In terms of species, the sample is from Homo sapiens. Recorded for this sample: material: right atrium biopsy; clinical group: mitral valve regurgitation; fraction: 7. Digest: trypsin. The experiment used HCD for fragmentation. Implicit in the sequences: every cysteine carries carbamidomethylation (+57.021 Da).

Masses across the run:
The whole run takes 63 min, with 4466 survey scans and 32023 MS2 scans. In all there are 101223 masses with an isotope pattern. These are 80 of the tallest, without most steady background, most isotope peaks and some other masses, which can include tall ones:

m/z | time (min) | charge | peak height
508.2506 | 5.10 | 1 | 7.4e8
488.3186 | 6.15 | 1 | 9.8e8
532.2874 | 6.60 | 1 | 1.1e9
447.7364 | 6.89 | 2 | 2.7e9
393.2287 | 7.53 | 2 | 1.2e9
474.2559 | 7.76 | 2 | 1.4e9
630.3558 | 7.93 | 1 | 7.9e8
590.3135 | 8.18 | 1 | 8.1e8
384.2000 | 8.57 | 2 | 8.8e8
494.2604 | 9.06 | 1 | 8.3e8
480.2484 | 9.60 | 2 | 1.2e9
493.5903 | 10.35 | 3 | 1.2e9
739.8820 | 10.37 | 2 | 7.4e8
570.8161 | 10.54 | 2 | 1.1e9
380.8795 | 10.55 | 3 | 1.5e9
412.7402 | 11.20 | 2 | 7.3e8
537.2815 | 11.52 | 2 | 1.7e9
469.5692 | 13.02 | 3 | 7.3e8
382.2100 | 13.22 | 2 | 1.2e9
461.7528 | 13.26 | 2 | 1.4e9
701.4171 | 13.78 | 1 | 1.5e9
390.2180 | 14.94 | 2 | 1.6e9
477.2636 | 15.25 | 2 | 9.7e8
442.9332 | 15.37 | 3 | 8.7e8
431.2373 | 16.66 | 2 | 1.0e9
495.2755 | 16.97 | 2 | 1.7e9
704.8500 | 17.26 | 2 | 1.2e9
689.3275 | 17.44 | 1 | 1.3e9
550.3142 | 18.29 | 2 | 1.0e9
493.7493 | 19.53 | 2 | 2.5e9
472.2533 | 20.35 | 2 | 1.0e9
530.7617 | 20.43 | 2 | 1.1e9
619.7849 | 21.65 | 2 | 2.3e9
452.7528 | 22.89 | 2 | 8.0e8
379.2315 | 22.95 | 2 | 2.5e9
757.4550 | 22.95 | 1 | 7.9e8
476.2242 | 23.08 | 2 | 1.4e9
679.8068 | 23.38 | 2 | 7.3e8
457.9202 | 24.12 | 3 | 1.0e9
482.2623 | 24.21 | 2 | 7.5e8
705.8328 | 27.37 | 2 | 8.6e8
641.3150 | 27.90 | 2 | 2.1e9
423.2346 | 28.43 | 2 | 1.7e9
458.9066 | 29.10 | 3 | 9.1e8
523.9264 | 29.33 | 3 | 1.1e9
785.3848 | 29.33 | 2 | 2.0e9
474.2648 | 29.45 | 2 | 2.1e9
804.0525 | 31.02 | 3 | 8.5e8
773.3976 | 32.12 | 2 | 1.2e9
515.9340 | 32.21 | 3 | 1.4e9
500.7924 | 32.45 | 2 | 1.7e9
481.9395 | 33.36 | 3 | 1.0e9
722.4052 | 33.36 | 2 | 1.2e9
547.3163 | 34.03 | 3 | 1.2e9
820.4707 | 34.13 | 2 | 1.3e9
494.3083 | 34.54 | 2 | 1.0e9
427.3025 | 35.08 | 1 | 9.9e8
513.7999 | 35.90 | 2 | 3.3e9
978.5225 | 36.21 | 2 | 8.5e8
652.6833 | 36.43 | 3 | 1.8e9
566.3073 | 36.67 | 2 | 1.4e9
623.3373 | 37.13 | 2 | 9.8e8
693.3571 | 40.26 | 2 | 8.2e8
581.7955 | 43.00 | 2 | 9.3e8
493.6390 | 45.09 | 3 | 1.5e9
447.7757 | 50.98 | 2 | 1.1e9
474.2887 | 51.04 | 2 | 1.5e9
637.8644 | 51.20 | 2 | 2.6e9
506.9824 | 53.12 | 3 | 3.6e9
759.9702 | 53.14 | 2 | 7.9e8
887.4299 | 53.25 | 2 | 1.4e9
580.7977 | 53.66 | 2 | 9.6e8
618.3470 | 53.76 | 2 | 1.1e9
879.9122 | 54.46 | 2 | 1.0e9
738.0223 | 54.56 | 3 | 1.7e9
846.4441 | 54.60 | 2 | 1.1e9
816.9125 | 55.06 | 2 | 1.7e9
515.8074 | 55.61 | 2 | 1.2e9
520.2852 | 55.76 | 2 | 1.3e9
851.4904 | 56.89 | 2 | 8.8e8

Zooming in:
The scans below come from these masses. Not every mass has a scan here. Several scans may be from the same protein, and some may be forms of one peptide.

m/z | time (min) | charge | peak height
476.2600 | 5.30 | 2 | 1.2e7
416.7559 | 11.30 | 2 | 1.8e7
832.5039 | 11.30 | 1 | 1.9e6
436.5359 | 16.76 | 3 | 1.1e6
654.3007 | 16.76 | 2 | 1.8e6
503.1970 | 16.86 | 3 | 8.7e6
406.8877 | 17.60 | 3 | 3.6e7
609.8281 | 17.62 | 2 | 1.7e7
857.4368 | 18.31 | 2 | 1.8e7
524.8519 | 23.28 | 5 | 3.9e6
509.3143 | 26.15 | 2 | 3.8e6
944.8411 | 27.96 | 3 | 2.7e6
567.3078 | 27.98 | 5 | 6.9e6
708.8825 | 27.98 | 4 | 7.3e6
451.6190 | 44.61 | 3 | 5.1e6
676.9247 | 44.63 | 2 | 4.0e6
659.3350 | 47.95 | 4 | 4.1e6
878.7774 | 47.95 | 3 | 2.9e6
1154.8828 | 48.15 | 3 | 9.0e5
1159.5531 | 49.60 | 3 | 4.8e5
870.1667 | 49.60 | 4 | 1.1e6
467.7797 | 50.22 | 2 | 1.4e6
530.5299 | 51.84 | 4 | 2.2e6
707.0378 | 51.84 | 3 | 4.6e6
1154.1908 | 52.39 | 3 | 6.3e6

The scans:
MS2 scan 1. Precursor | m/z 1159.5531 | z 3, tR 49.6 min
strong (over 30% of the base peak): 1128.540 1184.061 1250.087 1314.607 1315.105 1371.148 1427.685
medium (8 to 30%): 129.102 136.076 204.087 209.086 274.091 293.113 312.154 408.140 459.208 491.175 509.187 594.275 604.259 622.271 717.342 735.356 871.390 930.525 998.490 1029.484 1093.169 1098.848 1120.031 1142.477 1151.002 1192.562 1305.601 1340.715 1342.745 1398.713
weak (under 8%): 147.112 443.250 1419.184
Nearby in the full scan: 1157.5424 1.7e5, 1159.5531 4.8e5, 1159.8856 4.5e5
Suggested sequence: YEDTLLLEDQPTGENEMVIMRPGNKYEYK selected as M+1, probability 90%
Assignments: y19^2+ = 1128.540; y22^2+ 13C = 1315.105; y23^2+ = 1371.148; y22^2+ = 1314.607; y20-17^2+ = 1184.061; y24^2+ = 1427.685; y21^2+ = 1250.087; immonium Y = 136.076; b3 = 408.140; b6 = 735.356; b5 = 622.271; b4 = 509.187; b2 = 293.113; y11 = 1398.713; a5 = 594.275; y20^2+ = 1192.562; b5-18 = 604.259; y19-17^2+ = 1120.031; y1-18 = 129.102; y22-18^2+ = 1305.601; b6-18 = 717.342; y8 = 998.490; internal-EDTL = 459.208; b4-18 = 491.175; y17^2+ = 1029.484; internal-DTLL = 443.250; y1 = 147.112; y24-17^2+ = 1419.184

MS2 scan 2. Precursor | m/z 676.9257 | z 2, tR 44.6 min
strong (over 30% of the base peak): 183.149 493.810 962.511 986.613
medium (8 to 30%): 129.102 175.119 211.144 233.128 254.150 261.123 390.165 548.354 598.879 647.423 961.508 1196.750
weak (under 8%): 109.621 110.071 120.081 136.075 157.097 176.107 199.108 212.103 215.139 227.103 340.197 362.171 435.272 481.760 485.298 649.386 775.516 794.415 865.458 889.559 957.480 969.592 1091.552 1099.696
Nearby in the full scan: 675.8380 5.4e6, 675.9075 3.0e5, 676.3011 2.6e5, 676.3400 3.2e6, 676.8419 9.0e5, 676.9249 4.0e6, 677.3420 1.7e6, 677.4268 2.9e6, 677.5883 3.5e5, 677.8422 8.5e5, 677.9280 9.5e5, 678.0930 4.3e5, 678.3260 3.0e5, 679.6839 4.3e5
Suggested sequence: GVPIPNKVIFIR, probability 99%
Assignments: y8 = 986.613; y8^2+ = 493.810; internal-PI-28 = 183.149; a2 = 129.102; b3 = 254.150; y10 = 1196.750; y10^2+ = 598.879; internal-PI = 211.144; y5 = 647.423; y1 = 175.119; y4 = 548.354; y6 = 775.516; internal-PN = 212.103; immonium F = 120.081; y7 = 889.559; y9 = 1099.696; y8-17 = 969.592; b2 = 157.097; y8-17^2+ = 485.298; internal-PNK = 340.197; y3 = 435.272

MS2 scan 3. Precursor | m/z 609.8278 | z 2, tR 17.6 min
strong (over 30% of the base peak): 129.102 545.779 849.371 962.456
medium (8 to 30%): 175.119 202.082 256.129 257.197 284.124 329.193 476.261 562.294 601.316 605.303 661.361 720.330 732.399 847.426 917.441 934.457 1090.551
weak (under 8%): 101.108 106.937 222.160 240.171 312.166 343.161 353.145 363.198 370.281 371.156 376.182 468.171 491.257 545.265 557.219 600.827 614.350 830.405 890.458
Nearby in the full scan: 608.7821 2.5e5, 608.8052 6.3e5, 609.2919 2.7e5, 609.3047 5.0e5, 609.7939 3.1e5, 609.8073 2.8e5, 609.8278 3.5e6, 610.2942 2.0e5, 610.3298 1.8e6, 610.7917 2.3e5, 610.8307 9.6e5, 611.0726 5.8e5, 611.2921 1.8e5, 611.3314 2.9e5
Suggested sequence: KKLEDEFPGR, probability 99%
Assignments: y8 = 962.456; y7 = 849.371; y9^2+ = 545.779; y9 = 1090.551; y6 = 720.330; y5 = 605.303; y4 = 476.261; b2 = 257.197; y3 = 329.193; y1 = 175.119; precursor-17^2+ = 601.316; y3-17 = 312.166; b3 = 370.281; a1 = 101.108; b2-17 = 240.171; b7 = 890.458; b6-18^2+ = 363.198; precursor-18^2+ = 600.827; b5 = 614.350

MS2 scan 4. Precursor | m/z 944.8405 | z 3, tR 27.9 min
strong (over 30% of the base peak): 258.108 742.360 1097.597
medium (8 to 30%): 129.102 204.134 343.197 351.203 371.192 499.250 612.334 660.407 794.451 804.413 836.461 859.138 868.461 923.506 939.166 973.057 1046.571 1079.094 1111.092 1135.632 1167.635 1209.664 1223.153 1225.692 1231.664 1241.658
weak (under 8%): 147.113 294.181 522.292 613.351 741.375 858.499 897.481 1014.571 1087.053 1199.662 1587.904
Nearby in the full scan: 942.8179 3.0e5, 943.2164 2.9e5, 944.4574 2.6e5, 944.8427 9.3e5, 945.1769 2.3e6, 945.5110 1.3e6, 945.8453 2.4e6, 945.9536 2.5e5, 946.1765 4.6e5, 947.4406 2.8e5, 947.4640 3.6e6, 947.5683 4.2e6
Suggested sequence: AADLQLEM[Oxidation]TQKPHKKPGPGEPLVFGK, probability 99%
Assignments: y11 = 1097.597; b3 = 258.108; y21^2+ = 1167.635; y3 = 351.203; precursor-64^3+ = 923.506; y20^2+ = 1111.092; b15^2+ = 868.461; y15^2+ = 794.451; y6 = 660.407; b4 = 371.192; y21-64^2+ = 1135.632; y2 = 204.134; a4 = 343.197; b5 = 499.250; y20-64^2+ = 1079.094; b23^2+ = 1241.658; y19^2+ = 1046.571; precursor-17^3+ = 939.166; y1-18 = 129.102; y23^3+ = 859.138; y22^2+ = 1231.664; y12 = 1225.692; b14^2+ = 804.413; y22-17^2+ = 1223.153; b6 = 612.334; y18^2+ = 973.057; y19-64^2+ = 1014.571; y24^3+ = 897.481; y16^2+ = 858.499; y15 = 1587.904; b7 = 741.375; y1 = 147.113; b20^2+ = 1087.053; y22-64^2+ = 1199.662; y12^2+ = 613.351

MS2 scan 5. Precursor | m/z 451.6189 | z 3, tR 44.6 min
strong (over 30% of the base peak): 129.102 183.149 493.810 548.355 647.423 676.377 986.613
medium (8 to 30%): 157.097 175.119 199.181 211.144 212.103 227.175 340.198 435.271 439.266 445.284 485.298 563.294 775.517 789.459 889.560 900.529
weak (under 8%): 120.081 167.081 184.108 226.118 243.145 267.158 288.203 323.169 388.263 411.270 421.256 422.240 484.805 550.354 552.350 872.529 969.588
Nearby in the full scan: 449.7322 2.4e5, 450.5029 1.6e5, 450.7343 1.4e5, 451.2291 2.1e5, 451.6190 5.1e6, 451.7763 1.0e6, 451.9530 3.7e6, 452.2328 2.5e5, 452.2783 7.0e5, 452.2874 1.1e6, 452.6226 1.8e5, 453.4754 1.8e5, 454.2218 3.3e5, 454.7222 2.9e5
Same neutral mass as scan 2, at another charge and at about the same time. Recurring here: scan 2's y1, y3, y4, y5, y6, y7, y8 and y8^2+.
Suggested sequence: GVPIPNKVIFIR, probability 99%
Assignments: internal-PI-28 = 183.149; a2 = 129.102; y8^2+ = 493.810; y8 = 986.613; y4 = 548.355; y5 = 647.423; y6 = 775.517; internal-PN = 212.103; internal-PI = 211.144; y3 = 435.271; y7 = 889.560; internal-PNK = 340.198; internal-PNKV = 439.266; b2 = 157.097; y1 = 175.119; y8-17^2+ = 485.298; y7^2+ = 445.284; y9^2+ = 550.354; internal-PN-28 = 184.108; internal-NK = 243.145; y6^2+ = 388.263; y2 = 288.203; internal-PNKVI = 552.350; internal-PIPN = 422.240; y7-17 = 872.529; y8-17 = 969.588; immonium F = 120.081

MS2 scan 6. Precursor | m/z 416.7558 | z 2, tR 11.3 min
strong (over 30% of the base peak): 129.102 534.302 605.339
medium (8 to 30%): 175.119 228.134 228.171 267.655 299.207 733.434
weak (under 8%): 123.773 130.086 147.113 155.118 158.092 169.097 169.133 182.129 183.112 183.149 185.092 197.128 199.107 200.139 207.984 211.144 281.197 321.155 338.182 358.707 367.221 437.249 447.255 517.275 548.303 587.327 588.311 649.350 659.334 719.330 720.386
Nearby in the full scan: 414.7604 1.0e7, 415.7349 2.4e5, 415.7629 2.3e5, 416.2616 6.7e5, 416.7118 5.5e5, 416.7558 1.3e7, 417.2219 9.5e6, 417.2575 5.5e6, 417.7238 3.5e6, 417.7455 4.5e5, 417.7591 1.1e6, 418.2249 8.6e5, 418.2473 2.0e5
Suggested sequence: VKAPVYR, probability 99%
Assignments: y5 = 605.339; y4 = 534.302; b2 = 228.171; y1 = 175.119; y6 = 733.434; b3 = 299.207; y4^2+ = 267.655; y6^2+ = 367.221; y5-17 = 588.311; y4-17 = 517.275; y2-17 = 321.155; y2 = 338.182; y6-17^2+ = 358.707; internal-KA = 200.139; b3-18 = 281.197; y1-17 = 158.092; y3 = 437.249; b2-17 = 211.144; internal-PV = 197.128; internal-PV-28 = 169.133; internal-AP = 169.097

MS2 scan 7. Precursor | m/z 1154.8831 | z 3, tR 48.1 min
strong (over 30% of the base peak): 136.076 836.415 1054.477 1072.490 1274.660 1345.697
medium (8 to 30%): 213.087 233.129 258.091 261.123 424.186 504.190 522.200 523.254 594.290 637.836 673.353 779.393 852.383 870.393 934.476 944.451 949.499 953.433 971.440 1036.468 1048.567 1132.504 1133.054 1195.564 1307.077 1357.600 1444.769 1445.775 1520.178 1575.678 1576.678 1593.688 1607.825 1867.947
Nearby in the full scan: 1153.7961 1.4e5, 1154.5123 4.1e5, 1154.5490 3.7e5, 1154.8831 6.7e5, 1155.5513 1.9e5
Suggested sequence: ETTSHNSLTTPCYTPYYVAPEVLGPEKYDK selected as M+2, probability 90%
Assignments: y11 = 1274.660; y12 = 1345.697; y7 = 836.415; immonium Y = 136.076; b10-18 = 1054.477; b10 = 1072.490; internal-PY = 261.123; y16 = 1867.947; y11^2+ = 637.836; y16^2+ = 934.476; internal-PYY = 424.186; y13 13C = 1445.775; y13 = 1444.769; b14 = 1593.688; internal-TPCY = 522.200; y8 = 949.499; internal-PC = 258.091; b9 = 971.440; internal-PY-28 = 233.129; b8 = 870.393; b9-18 = 953.433; b14-18 13C = 1576.678; internal-PYYVA = 594.290; y14 = 1607.825; y9 = 1048.567; y12^2+ = 673.353; internal-PYYV = 523.254; b8-18 = 852.383; b2-18 = 213.087; b14-18 = 1575.678; y6 = 779.393

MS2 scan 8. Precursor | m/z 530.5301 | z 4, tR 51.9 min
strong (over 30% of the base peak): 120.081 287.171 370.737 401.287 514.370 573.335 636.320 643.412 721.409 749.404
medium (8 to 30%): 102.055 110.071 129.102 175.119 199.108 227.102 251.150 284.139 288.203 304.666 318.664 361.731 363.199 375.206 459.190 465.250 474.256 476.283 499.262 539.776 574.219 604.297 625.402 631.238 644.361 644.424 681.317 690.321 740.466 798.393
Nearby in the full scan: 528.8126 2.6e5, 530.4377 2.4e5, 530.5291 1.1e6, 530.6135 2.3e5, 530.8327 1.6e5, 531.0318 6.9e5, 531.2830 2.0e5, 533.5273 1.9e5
Suggested sequence: DRNLHIPTMEN[Deamidated]GPELILR, probability 95%
Assignments: b6 = 749.404; y4 = 514.370; y3 = 401.287; y5 = 643.412; y6^2+ = 370.737; b5 = 636.320; a6 = 721.409; y1 = 175.119; y5-18 = 625.402; y2 = 288.203; b8^2+ = 474.256; b8-18^2+ = 465.250; y6 = 740.466; internal-PT = 199.108; internal-PE = 227.102; internal-PTMEN[Deamidated]G = 631.238; b12^2+ = 690.321; b5^2+ = 318.664; b10^2+ = 604.297; y6-18^2+ = 361.731; b6^2+ = 375.206; immonium H = 110.071; internal-PTME = 459.190; b12-18^2+ = 681.317; b4 = 499.262; internal-LH = 251.150; b9^2+ = 539.776; immonium E = 102.055; internal-PTMEN[Deamidated] = 574.219

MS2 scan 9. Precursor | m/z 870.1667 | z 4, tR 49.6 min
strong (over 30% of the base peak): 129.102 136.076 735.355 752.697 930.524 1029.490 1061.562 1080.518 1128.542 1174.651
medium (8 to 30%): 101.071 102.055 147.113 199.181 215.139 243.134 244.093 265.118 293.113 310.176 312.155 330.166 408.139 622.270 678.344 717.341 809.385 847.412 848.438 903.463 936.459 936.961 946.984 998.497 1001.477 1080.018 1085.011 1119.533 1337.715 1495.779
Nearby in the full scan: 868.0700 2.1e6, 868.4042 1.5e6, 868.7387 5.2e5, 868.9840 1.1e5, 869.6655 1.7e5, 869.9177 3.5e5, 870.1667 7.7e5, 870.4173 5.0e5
Suggested sequence: YEDTLLLEDQPTGENEMVIMRPGNKYEYK selected as M+2, probability 90%
Assignments: y19^2+ = 1128.542; immonium Y = 136.076; y17^2+ = 1029.490; y18^2+ 13C = 1080.518; y19^3+ = 752.697; y1-18 = 129.102; b6 = 735.355; y15^2+ 13C = 936.961; y18^2+ = 1080.018; y19-18^2+ = 1119.533; a2 = 265.118; b2 = 293.113; y1 = 147.113; y15^2+ = 936.459; b5 = 622.270; internal-LE = 243.134; internal-TL = 215.139; internal-DQ = 244.093; b6-18 = 717.341; y2 = 310.176; internal-DTL-18 = 312.155; b7 = 848.438; b3 = 408.139; immonium Q = 101.071; y8 = 998.497; internal-DTL = 330.166; immonium E = 102.055

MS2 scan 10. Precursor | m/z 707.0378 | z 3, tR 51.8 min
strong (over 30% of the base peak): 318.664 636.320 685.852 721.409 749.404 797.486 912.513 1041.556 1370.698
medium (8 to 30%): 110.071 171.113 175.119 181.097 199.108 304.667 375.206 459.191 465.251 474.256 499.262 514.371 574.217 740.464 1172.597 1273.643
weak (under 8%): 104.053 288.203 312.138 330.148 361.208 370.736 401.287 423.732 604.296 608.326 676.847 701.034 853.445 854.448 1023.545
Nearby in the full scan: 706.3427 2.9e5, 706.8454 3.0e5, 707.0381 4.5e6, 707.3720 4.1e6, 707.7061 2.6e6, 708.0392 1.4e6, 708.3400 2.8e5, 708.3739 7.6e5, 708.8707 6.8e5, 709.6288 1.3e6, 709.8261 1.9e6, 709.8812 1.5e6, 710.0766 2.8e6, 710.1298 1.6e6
The same neutral mass as scan 8, at another charge and at about the same time. Shared peaks include scan 8's b8^2+, b10^2+, y1, y2, y3, y4, y6 and y6^2+.
Suggested sequence: DRNLHIPTMEN[Deamidated]GPELILR, probability 99%
Assignments: b6 = 749.404; y7 = 797.486; b5 = 636.320; a6 = 721.409; y8 = 912.513; b5^2+ = 318.664; y12 = 1370.698; y12^2+ = 685.852; y9 = 1041.556; y10 = 1172.597; b6^2+ = 375.206; y11 = 1273.643; internal-PT = 199.108; y6 = 740.464; b8-18^2+ = 465.251; b4 = 499.262; b8^2+ = 474.256; internal-PT-28 = 171.113; immonium H = 110.071; internal-PTME = 459.191; internal-PTMEN[Deamidated] = 574.217; internal-PT-18 = 181.097; y1 = 175.119; y4 = 514.371; internal-PTM-18 = 312.138; b10^2+ = 604.296; y6^2+ = 370.736; y12-18^2+ = 676.847; internal-PTM = 330.148; b7^2+ = 423.732; immonium M = 104.053; y2 = 288.203; y3 = 401.287; a5 = 608.326; y9-18 = 1023.545; precursor-18^3+ = 701.034

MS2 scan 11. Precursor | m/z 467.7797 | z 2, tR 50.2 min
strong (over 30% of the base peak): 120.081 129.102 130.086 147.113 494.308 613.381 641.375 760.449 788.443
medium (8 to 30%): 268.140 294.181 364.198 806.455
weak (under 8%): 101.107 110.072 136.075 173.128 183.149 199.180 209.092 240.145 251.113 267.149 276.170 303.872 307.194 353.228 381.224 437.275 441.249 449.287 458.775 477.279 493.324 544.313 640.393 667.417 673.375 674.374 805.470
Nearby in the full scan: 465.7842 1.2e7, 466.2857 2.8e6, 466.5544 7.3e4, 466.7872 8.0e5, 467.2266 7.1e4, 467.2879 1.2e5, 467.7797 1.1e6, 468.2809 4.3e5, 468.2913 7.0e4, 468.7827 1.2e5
Suggested sequence: [Gln->pyro-Glu]-QRLLFFK, probability 99%
Assignments: immonium F = 120.081; b5 = 641.375; a6 = 760.449; y1-18 = 129.102; y1 = 147.113; b4 = 494.308; y1-17 = 130.086; a5 = 613.381; b6 = 788.443; y2 = 294.181; b2 = 268.140; b3-17 = 364.198; y3 = 441.249; b3 = 381.224; y2-18 = 276.170; b4-17 = 477.279; y5 = 667.417; a2 = 240.145; precursor-18^2+ = 458.775; a3 = 353.228; immonium K = 101.107; b2-17 = 251.113

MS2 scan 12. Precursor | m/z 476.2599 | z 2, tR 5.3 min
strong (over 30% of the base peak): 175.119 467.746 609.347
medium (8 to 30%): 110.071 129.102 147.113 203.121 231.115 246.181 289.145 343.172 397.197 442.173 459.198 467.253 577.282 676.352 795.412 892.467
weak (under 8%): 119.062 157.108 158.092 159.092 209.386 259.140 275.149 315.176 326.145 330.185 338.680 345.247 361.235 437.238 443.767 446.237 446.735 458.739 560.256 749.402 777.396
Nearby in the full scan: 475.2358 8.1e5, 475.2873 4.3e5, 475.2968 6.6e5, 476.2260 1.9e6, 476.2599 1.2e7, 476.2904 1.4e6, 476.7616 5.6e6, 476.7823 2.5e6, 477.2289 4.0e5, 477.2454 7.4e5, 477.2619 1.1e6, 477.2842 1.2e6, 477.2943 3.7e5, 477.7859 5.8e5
Suggested sequence: RGEPHVTR, probability 98%
Assignments: y1 = 175.119; precursor-17^2+ = 467.746; y5 = 609.347; b3 = 343.172; y7 = 795.412; b5^2+ = 289.145; b5 = 577.282; immonium H = 110.071; precursor-18^2+ = 467.253; b6 = 676.352; b7 = 777.396; y1-18 = 157.108; b6^2+ = 338.680; y2-17 = 259.140; a7 = 749.402; b3-17 = 326.145; b5-17 = 560.256; y1-17 = 158.092; a3 = 315.176

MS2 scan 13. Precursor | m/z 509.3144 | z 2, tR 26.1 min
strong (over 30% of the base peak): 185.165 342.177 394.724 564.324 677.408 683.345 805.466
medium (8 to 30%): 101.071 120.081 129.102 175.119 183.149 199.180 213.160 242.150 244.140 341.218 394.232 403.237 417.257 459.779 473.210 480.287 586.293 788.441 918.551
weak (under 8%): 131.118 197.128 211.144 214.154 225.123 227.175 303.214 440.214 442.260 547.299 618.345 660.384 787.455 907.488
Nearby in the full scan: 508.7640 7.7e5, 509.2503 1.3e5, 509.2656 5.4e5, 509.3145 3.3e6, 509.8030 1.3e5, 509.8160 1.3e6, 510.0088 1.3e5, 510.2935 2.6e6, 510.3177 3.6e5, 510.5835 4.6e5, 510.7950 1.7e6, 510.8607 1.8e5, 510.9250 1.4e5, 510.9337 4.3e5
Suggested sequence: VLQIFNKR, probability 99%
Assignments: y6 = 805.466; y5 = 677.408; a2 = 185.165; y4 = 564.324; y6-17^2+ = 394.724; y7^2+ = 459.779; immonium Q = 101.071; b2 = 213.160; y1 = 175.119; y6-17 = 788.441; b3 = 341.218; internal-LQ = 242.150; y6^2+ = 403.237; y7 = 918.551; y3 = 417.257; immonium F = 120.081; internal-LQ-28 = 214.154; y2 = 303.214; y5-17 = 660.384; y4-17 = 547.299

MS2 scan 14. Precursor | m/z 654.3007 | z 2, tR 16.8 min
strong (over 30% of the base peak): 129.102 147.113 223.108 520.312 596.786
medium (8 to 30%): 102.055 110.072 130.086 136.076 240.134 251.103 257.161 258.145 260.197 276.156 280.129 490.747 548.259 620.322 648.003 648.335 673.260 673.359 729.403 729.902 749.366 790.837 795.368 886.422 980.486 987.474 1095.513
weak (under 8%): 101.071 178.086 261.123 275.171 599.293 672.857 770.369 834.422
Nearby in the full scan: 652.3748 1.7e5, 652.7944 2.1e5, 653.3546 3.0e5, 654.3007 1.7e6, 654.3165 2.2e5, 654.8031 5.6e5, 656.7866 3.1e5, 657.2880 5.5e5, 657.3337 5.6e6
Suggested sequence: DPN[Deamidated]GKCDPYIK, probability 99%
Assignments: y1-18 = 129.102; y1 = 147.113; y4 = 520.312; y10^2+ = 596.786; y1-17 = 130.086; immonium Y = 136.076; b6 = 673.260; y9^2+ = 548.259; y9 = 1095.513; y2 = 260.197; y8^2+ = 490.747; y8 = 980.486; y6 = 795.368

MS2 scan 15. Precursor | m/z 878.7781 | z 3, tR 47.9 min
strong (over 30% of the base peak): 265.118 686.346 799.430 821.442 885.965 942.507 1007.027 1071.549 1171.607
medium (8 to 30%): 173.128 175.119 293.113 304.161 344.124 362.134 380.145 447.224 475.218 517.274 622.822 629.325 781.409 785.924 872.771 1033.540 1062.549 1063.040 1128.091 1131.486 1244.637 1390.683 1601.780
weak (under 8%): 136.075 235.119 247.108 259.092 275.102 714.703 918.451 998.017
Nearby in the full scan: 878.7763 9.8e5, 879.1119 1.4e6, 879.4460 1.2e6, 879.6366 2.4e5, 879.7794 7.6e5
Suggested sequence: EYSIEEIEAGRIPNPHLGPVEER, probability 99%
Assignments: y19^2+ = 1071.549; y16^2+ = 885.965; y18^2+ = 1007.027; y21^2+ = 1171.607; y17^2+ = 942.507; y15^2+ = 821.442; y6 = 686.346; a2 = 265.118; y7 = 799.430; b3-18 = 362.134; y20^2+ = 1128.091; y14^2+ = 785.924; precursor-18^3+ = 872.771; y2 = 304.161; y9^2+ = 517.274; y19-17^2+ = 1063.040; b3 = 380.145; y9 = 1033.540; b2 = 293.113; y1 = 175.119; y11 = 1244.637; b14 = 1601.780; b4-18 = 475.218; y21^3+ = 781.409; y19-18^2+ = 1062.549; y5 = 629.325; b12 = 1390.683; y11^2+ = 622.822; internal-PH = 235.119; b2-18 = 275.102; y18-18^2+ = 998.017; immonium Y = 136.075; internal-EE = 259.092; b16^2+ = 918.451

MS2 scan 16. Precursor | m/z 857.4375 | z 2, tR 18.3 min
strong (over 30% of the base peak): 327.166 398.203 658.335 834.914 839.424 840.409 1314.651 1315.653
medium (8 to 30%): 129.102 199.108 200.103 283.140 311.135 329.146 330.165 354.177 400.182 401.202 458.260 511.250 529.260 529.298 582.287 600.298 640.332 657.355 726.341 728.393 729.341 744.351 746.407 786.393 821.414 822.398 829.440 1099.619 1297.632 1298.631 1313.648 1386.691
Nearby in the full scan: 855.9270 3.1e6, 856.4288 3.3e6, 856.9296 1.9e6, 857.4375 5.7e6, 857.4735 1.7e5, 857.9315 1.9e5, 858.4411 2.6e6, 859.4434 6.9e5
Suggested sequence: no peptide assigned

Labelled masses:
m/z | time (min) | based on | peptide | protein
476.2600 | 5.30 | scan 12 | RGEPHVTR | PPP2CA (or a close relative)
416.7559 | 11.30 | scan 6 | VKAPVYR | DYSF
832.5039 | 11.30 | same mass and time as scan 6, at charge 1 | VKAPVYR | DYSF
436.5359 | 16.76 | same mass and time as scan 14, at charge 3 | DPN[Deamidated]GKCDPYIK | DYSF
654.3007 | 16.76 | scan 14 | DPN[Deamidated]GKCDPYIK | DYSF
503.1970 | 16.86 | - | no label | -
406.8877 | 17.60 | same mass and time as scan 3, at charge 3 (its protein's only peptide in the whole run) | KKLEDEFPGR | SELENOW (rests on one peptide)
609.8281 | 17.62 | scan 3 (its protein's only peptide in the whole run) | KKLEDEFPGR | SELENOW (rests on one peptide)
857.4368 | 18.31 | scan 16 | no label | -
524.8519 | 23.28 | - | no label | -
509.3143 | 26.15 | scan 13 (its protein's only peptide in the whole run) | VLQIFNKR | MAPKAPK2 (rests on one peptide)
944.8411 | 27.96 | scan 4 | AADLQLEM[Oxidation]TQKPHKKPGPGEPLVFGK | BCAT2
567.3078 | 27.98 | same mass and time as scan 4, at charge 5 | AADLQLEM[Oxidation]TQKPHKKPGPGEPLVFGK | BCAT2
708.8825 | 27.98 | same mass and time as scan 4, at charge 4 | AADLQLEM[Oxidation]TQKPHKKPGPGEPLVFGK | BCAT2
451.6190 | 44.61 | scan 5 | GVPIPNKVIFIR | A2M
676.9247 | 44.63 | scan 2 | GVPIPNKVIFIR | A2M
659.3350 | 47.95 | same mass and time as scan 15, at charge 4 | EYSIEEIEAGRIPNPHLGPVEER | DYSF
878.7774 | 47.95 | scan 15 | EYSIEEIEAGRIPNPHLGPVEER | DYSF
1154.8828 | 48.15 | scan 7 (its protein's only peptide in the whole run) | ETTSHNSLTTPCYTPYYVAPEVLGPEKYDK selected as M+2 | MAPKAPK2 (rests on one peptide)
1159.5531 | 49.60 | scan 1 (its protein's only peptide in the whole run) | YEDTLLLEDQPTGENEMVIMRPGNKYEYK selected as M+1 | TXNIP (rests on one peptide)
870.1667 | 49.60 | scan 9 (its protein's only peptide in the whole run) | YEDTLLLEDQPTGENEMVIMRPGNKYEYK selected as M+2 | TXNIP (rests on one peptide)
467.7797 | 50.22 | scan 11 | [Gln->pyro-Glu]-QRLLFFK | PACSIN3
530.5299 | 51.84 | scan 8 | DRNLHIPTMEN[Deamidated]GPELILR | BCAT2
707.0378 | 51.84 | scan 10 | DRNLHIPTMEN[Deamidated]GPELILR | BCAT2
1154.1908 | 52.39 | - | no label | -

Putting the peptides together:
- Scans 4, 8 and 10: 2 peptides of Branched-chain-amino-acid aminotransferase, mitochondrial (BCAT2, O15382). These scans cover residues 34-59 and 354-371 of its 392 residues.
- Scans 6, 14 and 15: 3 peptides of Dysferlin (DYSF, O75923). These scans cover residues 1594-1604, 1711-1717 and 1727-1749 of its 2080 residues.
- Scans 7 and 13: 2 peptides of MAP kinase-activated protein kinase 2 (MAPKAPK2, P49137). These scans cover residues 78-85 and 213-242 of its 400 residues.